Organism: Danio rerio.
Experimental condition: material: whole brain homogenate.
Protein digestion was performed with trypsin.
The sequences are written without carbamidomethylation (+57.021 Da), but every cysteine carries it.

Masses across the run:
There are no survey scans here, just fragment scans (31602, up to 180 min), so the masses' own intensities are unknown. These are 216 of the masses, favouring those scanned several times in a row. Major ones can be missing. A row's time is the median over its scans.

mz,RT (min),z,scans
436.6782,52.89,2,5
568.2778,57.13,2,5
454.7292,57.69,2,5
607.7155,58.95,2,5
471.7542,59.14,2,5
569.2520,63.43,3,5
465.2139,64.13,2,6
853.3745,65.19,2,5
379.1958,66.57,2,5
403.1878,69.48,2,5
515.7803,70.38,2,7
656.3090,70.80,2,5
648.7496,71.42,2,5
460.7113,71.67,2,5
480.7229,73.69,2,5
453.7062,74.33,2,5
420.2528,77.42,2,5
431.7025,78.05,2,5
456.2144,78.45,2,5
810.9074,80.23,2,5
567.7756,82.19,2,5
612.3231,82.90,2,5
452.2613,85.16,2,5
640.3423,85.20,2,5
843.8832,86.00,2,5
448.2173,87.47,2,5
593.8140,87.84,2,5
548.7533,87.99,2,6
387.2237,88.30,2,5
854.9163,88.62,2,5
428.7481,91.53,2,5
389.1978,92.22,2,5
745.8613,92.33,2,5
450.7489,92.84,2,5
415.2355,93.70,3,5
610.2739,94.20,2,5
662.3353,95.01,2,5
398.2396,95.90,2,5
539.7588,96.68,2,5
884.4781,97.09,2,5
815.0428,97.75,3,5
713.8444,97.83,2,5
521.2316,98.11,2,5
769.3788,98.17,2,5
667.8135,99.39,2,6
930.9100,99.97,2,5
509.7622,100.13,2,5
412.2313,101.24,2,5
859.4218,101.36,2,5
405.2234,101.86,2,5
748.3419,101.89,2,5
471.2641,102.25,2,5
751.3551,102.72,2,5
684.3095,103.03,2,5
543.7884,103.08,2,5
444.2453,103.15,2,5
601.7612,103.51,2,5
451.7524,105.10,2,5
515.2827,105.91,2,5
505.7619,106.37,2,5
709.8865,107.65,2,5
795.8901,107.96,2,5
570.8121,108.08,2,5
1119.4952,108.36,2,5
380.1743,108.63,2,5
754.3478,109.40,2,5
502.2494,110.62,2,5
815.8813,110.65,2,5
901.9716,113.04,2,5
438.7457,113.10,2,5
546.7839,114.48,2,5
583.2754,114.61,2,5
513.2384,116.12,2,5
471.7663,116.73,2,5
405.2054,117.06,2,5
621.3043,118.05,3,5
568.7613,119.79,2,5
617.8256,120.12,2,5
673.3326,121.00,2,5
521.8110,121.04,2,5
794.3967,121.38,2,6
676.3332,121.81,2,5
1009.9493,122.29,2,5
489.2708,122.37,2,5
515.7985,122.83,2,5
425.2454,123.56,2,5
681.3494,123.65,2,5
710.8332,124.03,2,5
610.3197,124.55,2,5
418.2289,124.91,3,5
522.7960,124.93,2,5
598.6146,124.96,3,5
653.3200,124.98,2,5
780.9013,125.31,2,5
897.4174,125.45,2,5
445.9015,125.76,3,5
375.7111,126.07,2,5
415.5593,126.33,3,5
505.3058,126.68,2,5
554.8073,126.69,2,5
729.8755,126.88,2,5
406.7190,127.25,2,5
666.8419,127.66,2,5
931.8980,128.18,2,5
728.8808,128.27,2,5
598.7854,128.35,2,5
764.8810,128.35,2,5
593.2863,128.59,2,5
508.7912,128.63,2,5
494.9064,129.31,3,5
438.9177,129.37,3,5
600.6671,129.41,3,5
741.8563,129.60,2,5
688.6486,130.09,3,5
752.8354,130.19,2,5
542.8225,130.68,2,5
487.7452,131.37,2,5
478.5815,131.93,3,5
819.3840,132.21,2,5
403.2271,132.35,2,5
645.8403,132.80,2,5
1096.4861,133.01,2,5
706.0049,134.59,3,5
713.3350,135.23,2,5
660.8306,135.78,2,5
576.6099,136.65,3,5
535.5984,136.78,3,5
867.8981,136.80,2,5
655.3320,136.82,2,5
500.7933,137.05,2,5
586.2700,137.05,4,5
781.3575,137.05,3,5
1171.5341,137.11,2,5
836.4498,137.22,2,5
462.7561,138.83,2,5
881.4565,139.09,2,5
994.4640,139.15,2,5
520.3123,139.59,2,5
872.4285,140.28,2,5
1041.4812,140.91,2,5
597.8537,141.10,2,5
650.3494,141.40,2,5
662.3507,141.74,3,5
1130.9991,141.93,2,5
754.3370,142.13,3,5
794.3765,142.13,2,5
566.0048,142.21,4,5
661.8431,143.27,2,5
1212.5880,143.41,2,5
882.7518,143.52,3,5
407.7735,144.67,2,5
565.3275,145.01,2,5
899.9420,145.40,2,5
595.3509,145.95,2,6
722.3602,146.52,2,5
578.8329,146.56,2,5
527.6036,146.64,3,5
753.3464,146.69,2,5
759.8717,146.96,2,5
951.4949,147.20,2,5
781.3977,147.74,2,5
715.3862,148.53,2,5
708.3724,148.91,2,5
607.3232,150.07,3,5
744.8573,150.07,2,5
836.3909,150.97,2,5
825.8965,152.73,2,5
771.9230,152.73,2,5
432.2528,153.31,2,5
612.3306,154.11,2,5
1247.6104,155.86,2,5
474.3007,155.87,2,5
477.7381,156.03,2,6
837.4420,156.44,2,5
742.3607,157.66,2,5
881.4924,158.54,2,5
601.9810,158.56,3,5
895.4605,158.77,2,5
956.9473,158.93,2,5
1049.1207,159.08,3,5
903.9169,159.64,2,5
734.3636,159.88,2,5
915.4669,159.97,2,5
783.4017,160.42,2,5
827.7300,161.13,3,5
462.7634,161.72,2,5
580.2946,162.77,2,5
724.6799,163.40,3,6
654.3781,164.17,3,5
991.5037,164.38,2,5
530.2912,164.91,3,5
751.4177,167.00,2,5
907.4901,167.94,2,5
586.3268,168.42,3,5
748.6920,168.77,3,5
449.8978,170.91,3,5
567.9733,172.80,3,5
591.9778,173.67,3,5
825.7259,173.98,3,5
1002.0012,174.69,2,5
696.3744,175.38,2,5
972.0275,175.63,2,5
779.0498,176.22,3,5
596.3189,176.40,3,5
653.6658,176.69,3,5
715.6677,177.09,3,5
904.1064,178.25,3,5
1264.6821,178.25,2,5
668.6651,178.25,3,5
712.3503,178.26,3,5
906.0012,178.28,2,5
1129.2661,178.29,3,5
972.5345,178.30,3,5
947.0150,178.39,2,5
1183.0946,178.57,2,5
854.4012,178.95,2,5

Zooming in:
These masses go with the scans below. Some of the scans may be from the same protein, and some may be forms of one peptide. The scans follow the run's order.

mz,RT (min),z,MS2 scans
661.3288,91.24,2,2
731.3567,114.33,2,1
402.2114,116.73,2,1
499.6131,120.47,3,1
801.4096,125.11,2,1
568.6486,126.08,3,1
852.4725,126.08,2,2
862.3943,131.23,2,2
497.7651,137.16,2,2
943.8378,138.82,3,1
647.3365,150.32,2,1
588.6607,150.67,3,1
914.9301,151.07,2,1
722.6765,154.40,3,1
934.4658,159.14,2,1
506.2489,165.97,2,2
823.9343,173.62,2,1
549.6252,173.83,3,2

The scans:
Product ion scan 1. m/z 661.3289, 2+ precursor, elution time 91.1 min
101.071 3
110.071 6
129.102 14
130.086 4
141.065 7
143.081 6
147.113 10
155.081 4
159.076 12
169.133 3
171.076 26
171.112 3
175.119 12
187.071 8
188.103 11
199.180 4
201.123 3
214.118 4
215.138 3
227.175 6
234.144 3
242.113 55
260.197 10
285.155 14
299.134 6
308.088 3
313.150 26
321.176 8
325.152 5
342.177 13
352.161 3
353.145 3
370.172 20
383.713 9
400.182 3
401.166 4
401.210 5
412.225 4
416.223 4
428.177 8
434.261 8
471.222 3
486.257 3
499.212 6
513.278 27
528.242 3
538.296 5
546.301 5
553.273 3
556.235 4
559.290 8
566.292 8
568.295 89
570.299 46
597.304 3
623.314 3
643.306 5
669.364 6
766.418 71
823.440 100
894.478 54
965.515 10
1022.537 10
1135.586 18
Ranking:
1) LENRGENAYGAK (probable, 90%)
From: Integrin alpha-11a precursor (itga11a, F1QWI2)
Annotation:
y1 147.113
y6 623.314
b4 513.278
b5 570.299
y1-H2O 129.102
y1-NH3 130.086
y2-NH3 201.123
b5-NH3 553.273
a2 215.138

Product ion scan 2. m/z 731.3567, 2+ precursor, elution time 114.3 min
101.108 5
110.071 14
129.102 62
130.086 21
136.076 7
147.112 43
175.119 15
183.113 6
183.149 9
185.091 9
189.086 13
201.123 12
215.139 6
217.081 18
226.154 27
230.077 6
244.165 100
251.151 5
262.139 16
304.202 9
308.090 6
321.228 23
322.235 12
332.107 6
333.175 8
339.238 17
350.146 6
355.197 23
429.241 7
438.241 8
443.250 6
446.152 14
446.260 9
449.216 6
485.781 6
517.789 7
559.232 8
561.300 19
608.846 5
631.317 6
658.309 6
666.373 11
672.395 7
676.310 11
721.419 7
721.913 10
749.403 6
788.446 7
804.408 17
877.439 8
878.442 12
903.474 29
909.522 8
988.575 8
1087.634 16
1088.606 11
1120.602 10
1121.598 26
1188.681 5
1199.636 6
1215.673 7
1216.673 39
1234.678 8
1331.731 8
Ranking:
1) SEDNIVKDDLADK (secure, 99%)
From: Annexin A1a isoform X1 (anxa1a, A0A8M3AS99)
Annotation:
y1 147.112
y2 262.139
y3 333.175
y4 446.260
y6 676.310
y7 804.408
y8 903.474
b2 217.081
b3 332.107
b4 446.152
b5 559.232
b6 658.309
y1-H2O 129.102
y1-NH3 130.086
a2 189.086
imm K 101.108
Probably mixed in: KPLPDHVSIVEPK, 2+, precursor 729.92. Ions: b2 226.154, y2 244.165, b3 339.238, y6 672.395, y10 1120.602, b11 1215.673

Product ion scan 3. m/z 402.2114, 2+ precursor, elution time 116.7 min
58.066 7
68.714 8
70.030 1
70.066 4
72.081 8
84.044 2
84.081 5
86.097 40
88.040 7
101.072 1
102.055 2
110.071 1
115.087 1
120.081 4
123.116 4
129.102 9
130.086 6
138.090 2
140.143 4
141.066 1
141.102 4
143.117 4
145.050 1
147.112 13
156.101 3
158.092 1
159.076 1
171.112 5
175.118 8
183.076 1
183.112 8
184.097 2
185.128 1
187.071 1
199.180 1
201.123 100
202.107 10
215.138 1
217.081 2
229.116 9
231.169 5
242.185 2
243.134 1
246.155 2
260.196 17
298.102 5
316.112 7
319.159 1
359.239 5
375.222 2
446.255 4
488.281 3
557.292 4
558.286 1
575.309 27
Ranking:
1) DLEADIK (secure, 99%)
From: Annexin A1a isoform X1 (anxa1a, A0A8M3AS99)
Annotation:
y1 147.112
y2 260.196
y3 375.222
y4 446.255
y5 575.309
b2 229.116
y1-H2O 129.102
y1-NH3 130.086
y2-H2O 242.185
y5-H2O 557.292
y5-NH3 558.286
a1 88.040
a2 201.123
int. AD-CO 159.076
int. AD 187.071
int. LE-CO 215.138
int. LE 243.134
int. EAD-H2O 298.102
int. EAD 316.112
imm E-H2O 84.044
imm K-NH3 84.081
imm L/I 86.097
imm E 102.055

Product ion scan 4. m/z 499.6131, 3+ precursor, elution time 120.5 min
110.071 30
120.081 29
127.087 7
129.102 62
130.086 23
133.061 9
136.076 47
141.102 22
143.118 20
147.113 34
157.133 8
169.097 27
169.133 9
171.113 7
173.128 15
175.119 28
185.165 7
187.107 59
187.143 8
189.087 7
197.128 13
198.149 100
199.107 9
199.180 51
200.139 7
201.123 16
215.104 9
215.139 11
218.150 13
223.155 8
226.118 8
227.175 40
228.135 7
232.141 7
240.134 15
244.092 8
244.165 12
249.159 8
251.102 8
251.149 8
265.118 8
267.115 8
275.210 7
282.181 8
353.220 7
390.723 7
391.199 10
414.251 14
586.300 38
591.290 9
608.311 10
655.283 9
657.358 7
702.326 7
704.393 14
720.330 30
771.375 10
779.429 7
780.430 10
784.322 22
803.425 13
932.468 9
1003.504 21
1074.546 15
Ranking:
1) LLVPAAEGEDNLKK (probable, 90%)
From: Protein quaking-A (qkia, Q6P0D0)
Annotation:
y1 147.113
y2 275.210
y7 803.425
y8 932.468
y9 1003.504
y10 1074.546
y11²⁺ 586.300
b2 227.175
y1-H2O 129.102
y1-NH3 130.086
a2 199.180
int. PAA 240.134

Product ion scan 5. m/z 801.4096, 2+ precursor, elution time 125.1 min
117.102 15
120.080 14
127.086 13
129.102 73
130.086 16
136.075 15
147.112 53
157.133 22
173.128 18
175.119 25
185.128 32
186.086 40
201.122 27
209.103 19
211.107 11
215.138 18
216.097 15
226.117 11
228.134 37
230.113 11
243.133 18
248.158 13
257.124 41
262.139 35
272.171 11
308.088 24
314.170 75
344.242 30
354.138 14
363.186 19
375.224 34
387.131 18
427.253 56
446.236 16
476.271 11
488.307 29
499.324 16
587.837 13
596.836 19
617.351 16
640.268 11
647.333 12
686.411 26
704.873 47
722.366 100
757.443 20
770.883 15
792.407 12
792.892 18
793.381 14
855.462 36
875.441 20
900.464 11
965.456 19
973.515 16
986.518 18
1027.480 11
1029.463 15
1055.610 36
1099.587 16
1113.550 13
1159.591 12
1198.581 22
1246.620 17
Ranking:
1) NAAVTNGVEVNGLSEK (secure, 99%)
From: Alpha-taxilin isoform X1 (txlna, A0AC58HXG4)
Annotation:
y1 147.112
y3 363.186
y4 476.271
y6 647.333
y8 875.441
y12 1246.620
b2 186.086
b3 257.124
y1-H2O 129.102
y1-NH3 130.086
parent-H2O²⁺ 792.407
parent-NH3²⁺ 792.892

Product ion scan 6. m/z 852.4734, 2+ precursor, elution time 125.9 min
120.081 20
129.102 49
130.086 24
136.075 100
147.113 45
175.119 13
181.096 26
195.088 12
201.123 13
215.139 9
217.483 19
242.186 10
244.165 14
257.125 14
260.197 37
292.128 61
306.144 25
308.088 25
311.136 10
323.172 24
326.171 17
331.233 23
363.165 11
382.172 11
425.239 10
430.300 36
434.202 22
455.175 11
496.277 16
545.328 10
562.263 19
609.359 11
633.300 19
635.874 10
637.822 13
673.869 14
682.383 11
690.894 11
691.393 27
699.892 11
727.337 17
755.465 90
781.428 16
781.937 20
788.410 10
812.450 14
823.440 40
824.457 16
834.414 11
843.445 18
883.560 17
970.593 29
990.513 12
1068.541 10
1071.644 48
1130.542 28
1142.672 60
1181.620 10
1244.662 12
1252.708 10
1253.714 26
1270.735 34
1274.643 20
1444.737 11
Ranking:
1) AAYQQATSKPLDVALK (secure, 99%)
From: Annexin A1a isoform X1 (anxa1a, A0A8M3AS99)
Annotation:
y1 147.113
y2 260.197
y3 331.233
y4 430.300
y5 545.328
y7 755.465
y8 883.560
y9 970.593
y10 1071.644
y11 1142.672
y12 1270.735
y12²⁺ 635.874
y13²⁺ 699.892
y14²⁺ 781.428
b3 306.144
b4 434.202
b5 562.263
b6 633.300
b12 1274.643
b12²⁺ 637.822
b14 1444.737
y1-H2O 129.102
y1-NH3 130.086
y2-H2O 242.186
y12-H2O 1252.708
y12-NH3 1253.714
y13-H2O²⁺ 690.894
y13-NH3²⁺ 691.393
int. QQ 257.125
int. YQ 292.128
int. PLD 326.171
int. AYQ 363.165
int. PLDV 425.239
int. PLDVA 496.277
int. PLDVAL 609.359
imm Y 136.075
y14²⁺ M+1 781.937

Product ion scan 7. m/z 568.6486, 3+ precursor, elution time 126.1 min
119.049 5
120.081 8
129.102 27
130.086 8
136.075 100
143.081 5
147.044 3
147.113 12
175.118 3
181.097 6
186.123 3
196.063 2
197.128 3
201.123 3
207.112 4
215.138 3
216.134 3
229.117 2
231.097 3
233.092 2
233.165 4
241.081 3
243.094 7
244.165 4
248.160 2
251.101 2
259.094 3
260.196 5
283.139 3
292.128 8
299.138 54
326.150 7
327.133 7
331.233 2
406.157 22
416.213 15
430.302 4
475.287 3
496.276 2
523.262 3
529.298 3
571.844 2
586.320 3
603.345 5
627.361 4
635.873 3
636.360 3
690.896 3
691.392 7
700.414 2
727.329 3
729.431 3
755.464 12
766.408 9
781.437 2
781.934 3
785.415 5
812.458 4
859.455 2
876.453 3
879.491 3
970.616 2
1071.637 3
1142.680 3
The same neutral mass as scan 6, at another charge and at about the same time. Recurring here: scan 6's y2, y3, y4, y7, y10, y11, y12²⁺ and y14²⁺.
Ranking:
1) AAYQQATSKPLDVALK (secure, 99%)
From: Annexin A1a isoform X1 (anxa1a, A0A8M3AS99)
Annotation:
y1 147.113
y2 260.196
y3 331.233
y4 430.302
y7 755.464
y10 1071.637
y11 1142.680
y11²⁺ 571.844
y12²⁺ 635.873
y14²⁺ 781.437
b2 143.081
y1-H2O 129.102
y1-NH3 130.086
y12-NH3²⁺ 627.361
y13-H2O²⁺ 690.896
y13-NH3²⁺ 691.392
int. PLDVA 496.276
imm Y 136.075
y14²⁺ M+1 781.934
Probably mixed in: EELYQNLTK, 2+, precursor 569.29. Ions: y2 248.160, b2 259.094, y4 475.287, y5 603.345, y6 766.408, y7 879.491

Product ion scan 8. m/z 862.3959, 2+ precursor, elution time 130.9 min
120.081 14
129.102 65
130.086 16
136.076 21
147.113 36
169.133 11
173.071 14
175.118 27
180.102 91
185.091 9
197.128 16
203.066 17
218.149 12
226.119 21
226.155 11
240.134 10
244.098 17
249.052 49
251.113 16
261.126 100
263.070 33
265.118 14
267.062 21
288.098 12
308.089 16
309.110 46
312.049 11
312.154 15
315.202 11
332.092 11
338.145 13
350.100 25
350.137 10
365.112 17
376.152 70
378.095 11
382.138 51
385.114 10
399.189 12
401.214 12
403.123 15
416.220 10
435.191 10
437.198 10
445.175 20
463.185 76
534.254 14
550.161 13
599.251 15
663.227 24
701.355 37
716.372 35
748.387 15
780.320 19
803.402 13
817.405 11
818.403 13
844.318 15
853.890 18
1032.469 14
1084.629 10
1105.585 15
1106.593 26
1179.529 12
Ranking:
1) SSQLETFDDPSTPSGR (favoured, 65%)
2) ENGELRFGERDNCK (outside chance, 10%)
3) something unlisted (outside chance, 25%)
From: Protein Hook homolog 1 (hook1, Q5TZ80), if the peptide is right
Annotation, assuming the first:
y1 175.118
y7 701.355
y11 1179.529
b4 416.220
b4-NH3 399.189
parent-NH3²⁺ 853.890
imm F 120.081

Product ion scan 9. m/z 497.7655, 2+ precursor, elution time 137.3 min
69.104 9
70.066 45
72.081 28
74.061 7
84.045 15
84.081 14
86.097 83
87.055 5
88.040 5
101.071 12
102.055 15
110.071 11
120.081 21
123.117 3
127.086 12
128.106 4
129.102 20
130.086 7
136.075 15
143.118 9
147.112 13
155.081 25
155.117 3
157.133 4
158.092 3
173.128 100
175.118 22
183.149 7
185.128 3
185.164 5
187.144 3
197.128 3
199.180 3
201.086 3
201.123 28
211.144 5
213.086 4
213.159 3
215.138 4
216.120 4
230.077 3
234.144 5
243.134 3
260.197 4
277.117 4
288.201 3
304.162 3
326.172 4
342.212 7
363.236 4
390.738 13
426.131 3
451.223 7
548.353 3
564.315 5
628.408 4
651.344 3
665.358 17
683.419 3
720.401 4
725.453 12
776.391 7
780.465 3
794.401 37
Ranking:
1) TVETLFER (secure, 99%)
From: Small ribosomal subunit protein bS6m (mrps6, Q0P459)
Annotation:
y1 175.118
y2 304.162
y3 451.223
y4 564.315
y5 665.358
y6 794.401
b2 201.123
y1-NH3 158.092
y6-H2O 776.391
a1 74.061
a2 173.128
int. TL-CO 187.144
int. TL-H2O 197.128
int. TL 215.138
int. FE 277.117
imm V 72.081
imm E-H2O 84.045
imm L/I 86.097
imm E 102.055
imm F 120.081

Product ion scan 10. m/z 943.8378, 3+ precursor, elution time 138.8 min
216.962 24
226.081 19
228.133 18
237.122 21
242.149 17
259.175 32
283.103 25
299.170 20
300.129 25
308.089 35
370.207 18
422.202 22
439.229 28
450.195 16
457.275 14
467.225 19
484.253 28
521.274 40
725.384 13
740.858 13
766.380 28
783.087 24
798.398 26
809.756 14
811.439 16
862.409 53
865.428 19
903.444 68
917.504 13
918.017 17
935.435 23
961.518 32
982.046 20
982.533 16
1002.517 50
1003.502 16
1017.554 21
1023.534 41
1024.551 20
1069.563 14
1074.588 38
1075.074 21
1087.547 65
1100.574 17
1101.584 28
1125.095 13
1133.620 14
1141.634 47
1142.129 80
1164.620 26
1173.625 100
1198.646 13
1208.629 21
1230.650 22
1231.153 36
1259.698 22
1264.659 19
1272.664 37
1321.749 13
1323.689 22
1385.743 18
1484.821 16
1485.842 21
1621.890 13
Ranking:
1) ALGQNPTNAEVLHVLGKPKPEDM[Oxidation]QVK (secure, 99%)
From: Atrial myosin light chain (myl13, Q7ZUB0)
Annotation:
y4 521.274
y7 862.409
y9 1087.547
y11 1272.664
y12 1385.743
y13 1484.821
y14 1621.890
y14²⁺ 811.439
y16²⁺ 917.504
y17²⁺ 982.046
y18²⁺ 1017.554
y19²⁺ 1074.588
y20²⁺ 1125.095
y21²⁺ 1173.625
y22²⁺ 1230.650
b3 242.149
b4 370.207
b5 484.253
b12 1208.629
y4-CH4SO 457.275
y7-CH4SO 798.398
y12-CH4SO 1321.749
y21-CH4SO²⁺ 1141.634
y21-H2O²⁺ 1164.620
y22-CH4SO²⁺ 1198.646
b5-NH3 467.225
b20-NH3²⁺ 1024.551
int. LGQ 299.170
int. GQN 300.129
y21-CH4SO²⁺ M+1 1142.129
y22²⁺ M+1 1231.153

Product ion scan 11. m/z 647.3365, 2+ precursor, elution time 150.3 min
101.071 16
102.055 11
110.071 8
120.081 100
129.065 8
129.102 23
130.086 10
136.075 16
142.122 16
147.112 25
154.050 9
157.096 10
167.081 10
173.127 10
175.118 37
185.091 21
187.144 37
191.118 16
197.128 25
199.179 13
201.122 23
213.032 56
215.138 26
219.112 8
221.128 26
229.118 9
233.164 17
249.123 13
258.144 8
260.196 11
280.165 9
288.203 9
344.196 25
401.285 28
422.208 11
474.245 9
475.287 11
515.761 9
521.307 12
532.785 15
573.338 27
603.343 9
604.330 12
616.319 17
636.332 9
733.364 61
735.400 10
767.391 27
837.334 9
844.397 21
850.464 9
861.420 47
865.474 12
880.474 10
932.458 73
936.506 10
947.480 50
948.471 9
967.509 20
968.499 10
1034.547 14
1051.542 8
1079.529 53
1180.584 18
Ranking:
1) ITFAQCGDLIR (secure, 99%)
From: Atrial myosin light chain (myl13, Q7ZUB0)
Annotation:
y1 175.118
y2 288.203
y3 401.285
y5 573.338
y6 733.364
y7 861.420
y8 932.458
y9 1079.529
y10 1180.584
b2 215.138
y7-NH3 844.397
y7-H2O²⁺ 422.208
b2-H2O 197.128
b3-H2O 344.196
a2 187.144
int. FA-CO 191.118
int. FA 219.112
int. TF-CO 221.128
int. DL 229.118
int. TF 249.123
imm Q 101.071
imm F 120.081
Probably mixed in: ISM[Oxidation]PDVDFNLK, 2+, precursor 647.82. Ions: y1 147.112, b2 201.122, y2 260.196, y4 521.307, y5 636.332, y6 735.400, y8 947.480

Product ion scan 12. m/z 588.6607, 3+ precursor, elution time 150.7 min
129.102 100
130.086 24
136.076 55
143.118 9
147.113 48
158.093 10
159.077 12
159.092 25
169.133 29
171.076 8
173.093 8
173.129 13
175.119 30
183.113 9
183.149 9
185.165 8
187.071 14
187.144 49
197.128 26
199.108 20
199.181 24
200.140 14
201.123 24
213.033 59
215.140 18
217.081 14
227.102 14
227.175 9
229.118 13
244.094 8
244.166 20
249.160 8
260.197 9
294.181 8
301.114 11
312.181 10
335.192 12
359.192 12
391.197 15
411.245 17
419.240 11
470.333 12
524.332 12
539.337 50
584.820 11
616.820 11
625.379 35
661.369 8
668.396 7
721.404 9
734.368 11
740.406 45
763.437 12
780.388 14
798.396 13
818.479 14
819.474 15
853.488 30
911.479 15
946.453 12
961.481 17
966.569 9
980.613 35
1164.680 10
Ranking:
1) AKGVDEPTIIDTLVHR (secure, 99%)
From: Annexin A1a isoform X1 (anxa1a, A0A8M3AS99)
Annotation:
y1 175.119
y2 312.181
y3 411.245
y4 524.332
y5 625.379
y6 740.406
y7 853.488
y8 966.569
y10 1164.680
b2 200.140
b8 798.396
b9 911.479
y1-NH3 158.093
b2-NH3 183.113
b8-H2O 780.388
b8-NH3²⁺ 391.197

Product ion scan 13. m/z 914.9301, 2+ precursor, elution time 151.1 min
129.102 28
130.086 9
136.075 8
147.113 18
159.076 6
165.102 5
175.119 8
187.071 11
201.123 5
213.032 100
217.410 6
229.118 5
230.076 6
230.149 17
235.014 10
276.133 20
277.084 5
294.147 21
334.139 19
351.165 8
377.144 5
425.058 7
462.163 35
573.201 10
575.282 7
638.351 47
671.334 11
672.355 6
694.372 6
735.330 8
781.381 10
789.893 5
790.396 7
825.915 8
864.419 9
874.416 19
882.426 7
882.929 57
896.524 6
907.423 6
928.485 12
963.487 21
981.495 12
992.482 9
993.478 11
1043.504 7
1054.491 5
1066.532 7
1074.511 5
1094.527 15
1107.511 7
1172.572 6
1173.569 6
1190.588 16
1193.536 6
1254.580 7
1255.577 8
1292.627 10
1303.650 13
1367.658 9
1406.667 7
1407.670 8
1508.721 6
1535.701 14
Ranking:
1) DAFQLFDRTPTNEM[Oxidation]K (secure, 99%)
From: Atrial myosin light chain (myl13, Q7ZUB0)
Annotation:
y1 147.113
y2 294.147
y6 735.330
y8 992.482
y9 1107.511
y10 1254.580
y11 1367.658
b2 187.071
b3 334.139
b5 575.282
b8 993.478
b9 1094.527
b11 1292.627
b12 1406.667
b13 1535.701
y1-H2O 129.102
y1-NH3 130.086
y2-CH4SO 230.149
y6-CH4SO 671.334
y8-CH4SO 928.485
y9-CH4SO 1043.504
b10-H2O 1173.569
a2 159.076
a9 1066.532
parent-CH4SO²⁺ 882.929
y10 M+1 1255.577
b12 M+1 1407.670

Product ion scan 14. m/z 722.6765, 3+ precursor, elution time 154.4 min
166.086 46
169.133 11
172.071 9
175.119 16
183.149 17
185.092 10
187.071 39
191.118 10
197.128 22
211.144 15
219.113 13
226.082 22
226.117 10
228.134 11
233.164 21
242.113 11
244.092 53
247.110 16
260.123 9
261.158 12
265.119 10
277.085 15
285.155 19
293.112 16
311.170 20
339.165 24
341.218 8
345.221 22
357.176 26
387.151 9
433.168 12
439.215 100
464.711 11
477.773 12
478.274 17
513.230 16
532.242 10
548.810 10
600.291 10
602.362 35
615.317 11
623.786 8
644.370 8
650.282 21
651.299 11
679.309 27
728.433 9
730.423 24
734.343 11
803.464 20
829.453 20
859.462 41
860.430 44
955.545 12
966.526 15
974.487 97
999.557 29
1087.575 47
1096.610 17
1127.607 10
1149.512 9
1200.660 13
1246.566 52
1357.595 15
Ranking:
1) VM[Oxidation]EGVFIQPSSDPIHHDEL (secure, 99%)
From: Stromal cell-derived factor 2-like 1 (sdf2l1, A2BIR7)
Annotation:
y4 513.230
y5 650.282
y7 860.430
y10 1149.512
y11 1246.566
y11²⁺ 623.786
b2 247.110
b5 532.242
b6 679.309
y12-NH3 1357.595
a2 219.113

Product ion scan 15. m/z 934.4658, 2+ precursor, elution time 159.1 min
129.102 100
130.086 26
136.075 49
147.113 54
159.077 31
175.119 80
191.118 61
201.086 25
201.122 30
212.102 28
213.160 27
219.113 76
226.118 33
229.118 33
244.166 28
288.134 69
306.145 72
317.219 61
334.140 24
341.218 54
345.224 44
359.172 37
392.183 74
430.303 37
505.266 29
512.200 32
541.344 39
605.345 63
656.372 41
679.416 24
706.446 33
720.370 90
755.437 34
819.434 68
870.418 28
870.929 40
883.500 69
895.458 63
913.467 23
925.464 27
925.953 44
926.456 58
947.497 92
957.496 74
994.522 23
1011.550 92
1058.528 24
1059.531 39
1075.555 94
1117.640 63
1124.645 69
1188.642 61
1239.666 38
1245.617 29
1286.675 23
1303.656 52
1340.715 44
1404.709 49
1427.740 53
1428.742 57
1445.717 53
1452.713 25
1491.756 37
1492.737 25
Ranking:
1) FASASTDLQQVDLM[Oxidation]GIR (secure, 99%)
From: Multivesicular body subunit 12Ba isoform 1 (mvb12ba, A0AB13AA64)
Annotation:
y1 175.119
y3 345.224
y5 605.345
y6 720.370
y7 819.434
y8 947.497
y9 1075.555
y10 1188.642
y11 1303.656
y12 1404.709
y13 1491.756
b2 219.113
b3 306.145
y5-CH4SO 541.344
y6-CH4SO 656.372
y7-CH4SO 755.437
y8-CH4SO 883.500
y9-NH3 1058.528
y10-CH4SO 1124.645
y11-CH4SO 1239.666
y12-CH4SO 1340.715
y13-CH4SO 1427.740
b3-H2O 288.134
b4-H2O 359.172
a2 191.118
parent-H2O²⁺ 925.464
parent-NH3²⁺ 925.953
parent-NH3²⁺ M+1 926.456
y13-CH4SO M+1 1428.742

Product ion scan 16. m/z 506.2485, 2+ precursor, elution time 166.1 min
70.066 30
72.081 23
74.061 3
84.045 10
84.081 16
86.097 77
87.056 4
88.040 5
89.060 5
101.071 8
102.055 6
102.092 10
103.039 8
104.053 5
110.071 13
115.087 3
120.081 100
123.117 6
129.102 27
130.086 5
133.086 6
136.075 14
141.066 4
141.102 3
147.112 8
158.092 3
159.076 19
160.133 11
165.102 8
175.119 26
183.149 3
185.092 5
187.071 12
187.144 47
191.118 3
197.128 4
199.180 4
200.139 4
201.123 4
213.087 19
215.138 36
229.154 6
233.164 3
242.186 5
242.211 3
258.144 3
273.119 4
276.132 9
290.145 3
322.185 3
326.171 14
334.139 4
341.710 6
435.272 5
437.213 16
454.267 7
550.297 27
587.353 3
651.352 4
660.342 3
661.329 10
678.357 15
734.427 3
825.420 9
Against scan 13, this peptide measures about 817.36 Da lighter. Shared peaks include that scan's b2 and b3. Shifted by that mass: scan 13's y8 to 175.119 (y1 here), y9 to 290.145 (y2 here), y10 to 437.213 (y3 here), y11 to 550.297 (y4 here).
Ranking:
1) DAFQLFDR (secure, 99%)
From: Atrial myosin light chain (myl13, Q7ZUB0)
Annotation:
y1 175.119
y2 290.145
y3 437.213
y4 550.297
y5 678.357
y6 825.420
b2 187.071
b3 334.139
y1-NH3 158.092
y2-NH3 273.119
y5-H2O 660.342
y5-NH3 661.329
a1 88.040
a2 159.076
int. FQ 276.132
imm Q-NH3 84.045
imm L/I 86.097
imm Q 101.071
imm F 120.081

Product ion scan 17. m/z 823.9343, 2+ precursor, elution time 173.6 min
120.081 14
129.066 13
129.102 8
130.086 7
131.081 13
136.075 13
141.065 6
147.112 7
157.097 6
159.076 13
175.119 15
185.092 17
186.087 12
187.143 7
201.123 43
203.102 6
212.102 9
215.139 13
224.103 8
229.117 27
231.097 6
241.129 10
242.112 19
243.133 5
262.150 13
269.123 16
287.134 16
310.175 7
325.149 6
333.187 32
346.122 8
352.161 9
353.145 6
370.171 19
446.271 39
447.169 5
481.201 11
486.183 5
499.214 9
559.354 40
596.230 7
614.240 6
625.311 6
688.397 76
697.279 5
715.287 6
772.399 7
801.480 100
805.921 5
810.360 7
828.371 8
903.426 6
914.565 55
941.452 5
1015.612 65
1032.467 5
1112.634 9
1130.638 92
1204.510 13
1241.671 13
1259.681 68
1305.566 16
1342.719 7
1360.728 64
Ranking:
1) GAGTTEDTLIEILASR (secure, 99%)
From: Annexin A1a isoform X1 (anxa1a, A0A8M3AS99)
Annotation:
y1 175.119
y2 262.150
y3 333.187
y4 446.271
y5 559.354
y6 688.397
y7 801.480
y8 914.565
y9 1015.612
y10 1130.638
y11 1259.681
y12 1360.728
b2 129.066
b3 186.087
b4 287.134
y10-H2O 1112.634
y11-H2O 1241.671
y12-H2O 1342.719
b4-H2O 269.123
b5-H2O 370.171
b6-H2O 499.214
b7-H2O 614.240
b8-H2O 715.287
b9-H2O 828.371
b10-H2O 941.452
int. GT-CO 131.081
int. GT-H2O 141.065
int. GT 159.076
int. TT-H2O 185.092
int. TL-CO 187.143
int. TT 203.102
int. TL 215.139
int. TE 231.097
int. IE 243.133
int. TED 346.122
int. TTED 447.169

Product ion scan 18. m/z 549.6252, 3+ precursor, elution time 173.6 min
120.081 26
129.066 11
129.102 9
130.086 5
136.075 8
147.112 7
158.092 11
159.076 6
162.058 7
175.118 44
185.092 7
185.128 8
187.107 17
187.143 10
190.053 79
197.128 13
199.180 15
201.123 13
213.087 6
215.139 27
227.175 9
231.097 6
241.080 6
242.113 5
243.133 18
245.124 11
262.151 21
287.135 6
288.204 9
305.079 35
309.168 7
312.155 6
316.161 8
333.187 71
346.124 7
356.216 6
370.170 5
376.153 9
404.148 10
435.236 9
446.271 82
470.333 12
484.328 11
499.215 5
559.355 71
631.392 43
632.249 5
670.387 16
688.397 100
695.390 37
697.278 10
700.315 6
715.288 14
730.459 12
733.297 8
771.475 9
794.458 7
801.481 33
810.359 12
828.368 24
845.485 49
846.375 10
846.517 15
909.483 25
Same neutral mass as scan 17, in a different charge state and at about the same time. Shared peaks include that scan's b4, y1, y2, y3, y4, y5, y6 and y7.
Ranking:
1) GAGTTEDTLIEILASR (secure, 99%)
From: Annexin A1a isoform X1 (anxa1a, A0A8M3AS99)
Annotation:
y1 175.118
y2 262.151
y3 333.187
y4 446.271
y5 559.355
y6 688.397
y7 801.481
b2 129.066
b4 287.135
b7 632.249
b8 733.297
b9 846.375
y2-NH3 245.124
y3-NH3 316.161
y6-H2O 670.387
b5-H2O 370.170
b6-H2O 499.215
b8-H2O 715.288
b9-H2O 828.368
a3 158.092
int. GT 159.076
int. LA 185.128
int. TL-CO 187.143
int. TL-H2O 197.128
int. LI-CO 199.180
int. TE-H2O 213.087
int. TL 215.139
int. LI 227.175
int. TE 231.097
int. IE 243.133
int. TED 346.124
int. LIE 356.216

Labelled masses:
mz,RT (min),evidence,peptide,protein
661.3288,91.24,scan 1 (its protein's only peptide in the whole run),LENRGENAYGAK,itga11a (rests on one peptide)
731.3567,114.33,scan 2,SEDNIVKDDLADK,anxa1a
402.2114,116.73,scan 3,DLEADIK,anxa1a
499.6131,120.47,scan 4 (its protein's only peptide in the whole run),LLVPAAEGEDNLKK,qkia (rests on one peptide)
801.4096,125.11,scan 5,NAAVTNGVEVNGLSEK,txlna
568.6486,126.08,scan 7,AAYQQATSKPLDVALK,anxa1a
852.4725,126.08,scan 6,AAYQQATSKPLDVALK,anxa1a
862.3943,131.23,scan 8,SSQLETFDDPSTPSGR (uncertain),"hook1, if the peptide is right"
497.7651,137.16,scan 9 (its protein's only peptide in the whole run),TVETLFER,mrps6 (rests on one peptide)
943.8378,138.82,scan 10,ALGQNPTNAEVLHVLGKPKPEDM[Oxidation]QVK,myl13
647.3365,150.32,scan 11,ITFAQCGDLIR,myl13
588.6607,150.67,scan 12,AKGVDEPTIIDTLVHR,anxa1a
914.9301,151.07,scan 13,DAFQLFDRTPTNEM[Oxidation]K,myl13
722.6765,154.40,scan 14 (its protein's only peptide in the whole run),VM[Oxidation]EGVFIQPSSDPIHHDEL,sdf2l1 (rests on one peptide)
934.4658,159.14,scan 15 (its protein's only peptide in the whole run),FASASTDLQQVDLM[Oxidation]GIR,mvb12ba (rests on one peptide)
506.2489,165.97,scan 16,DAFQLFDR,myl13
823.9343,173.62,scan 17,GAGTTEDTLIEILASR,anxa1a
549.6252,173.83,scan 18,GAGTTEDTLIEILASR,anxa1a

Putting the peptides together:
- Scans 2, 3, 6, 7, 12, 17 and 18: 5 peptides of Annexin A1a isoform X1 (anxa1a, A0A8M3AS99). These scans cover residues 52-67, 77-92, 124-139, 158-164 and 184-196 of its 340 residues.
- Scans 10, 11, 13 and 16: 4 peptides of Atrial myosin light chain (myl13, Q7ZUB0). These scans cover residues 47-98 of its 186 residues.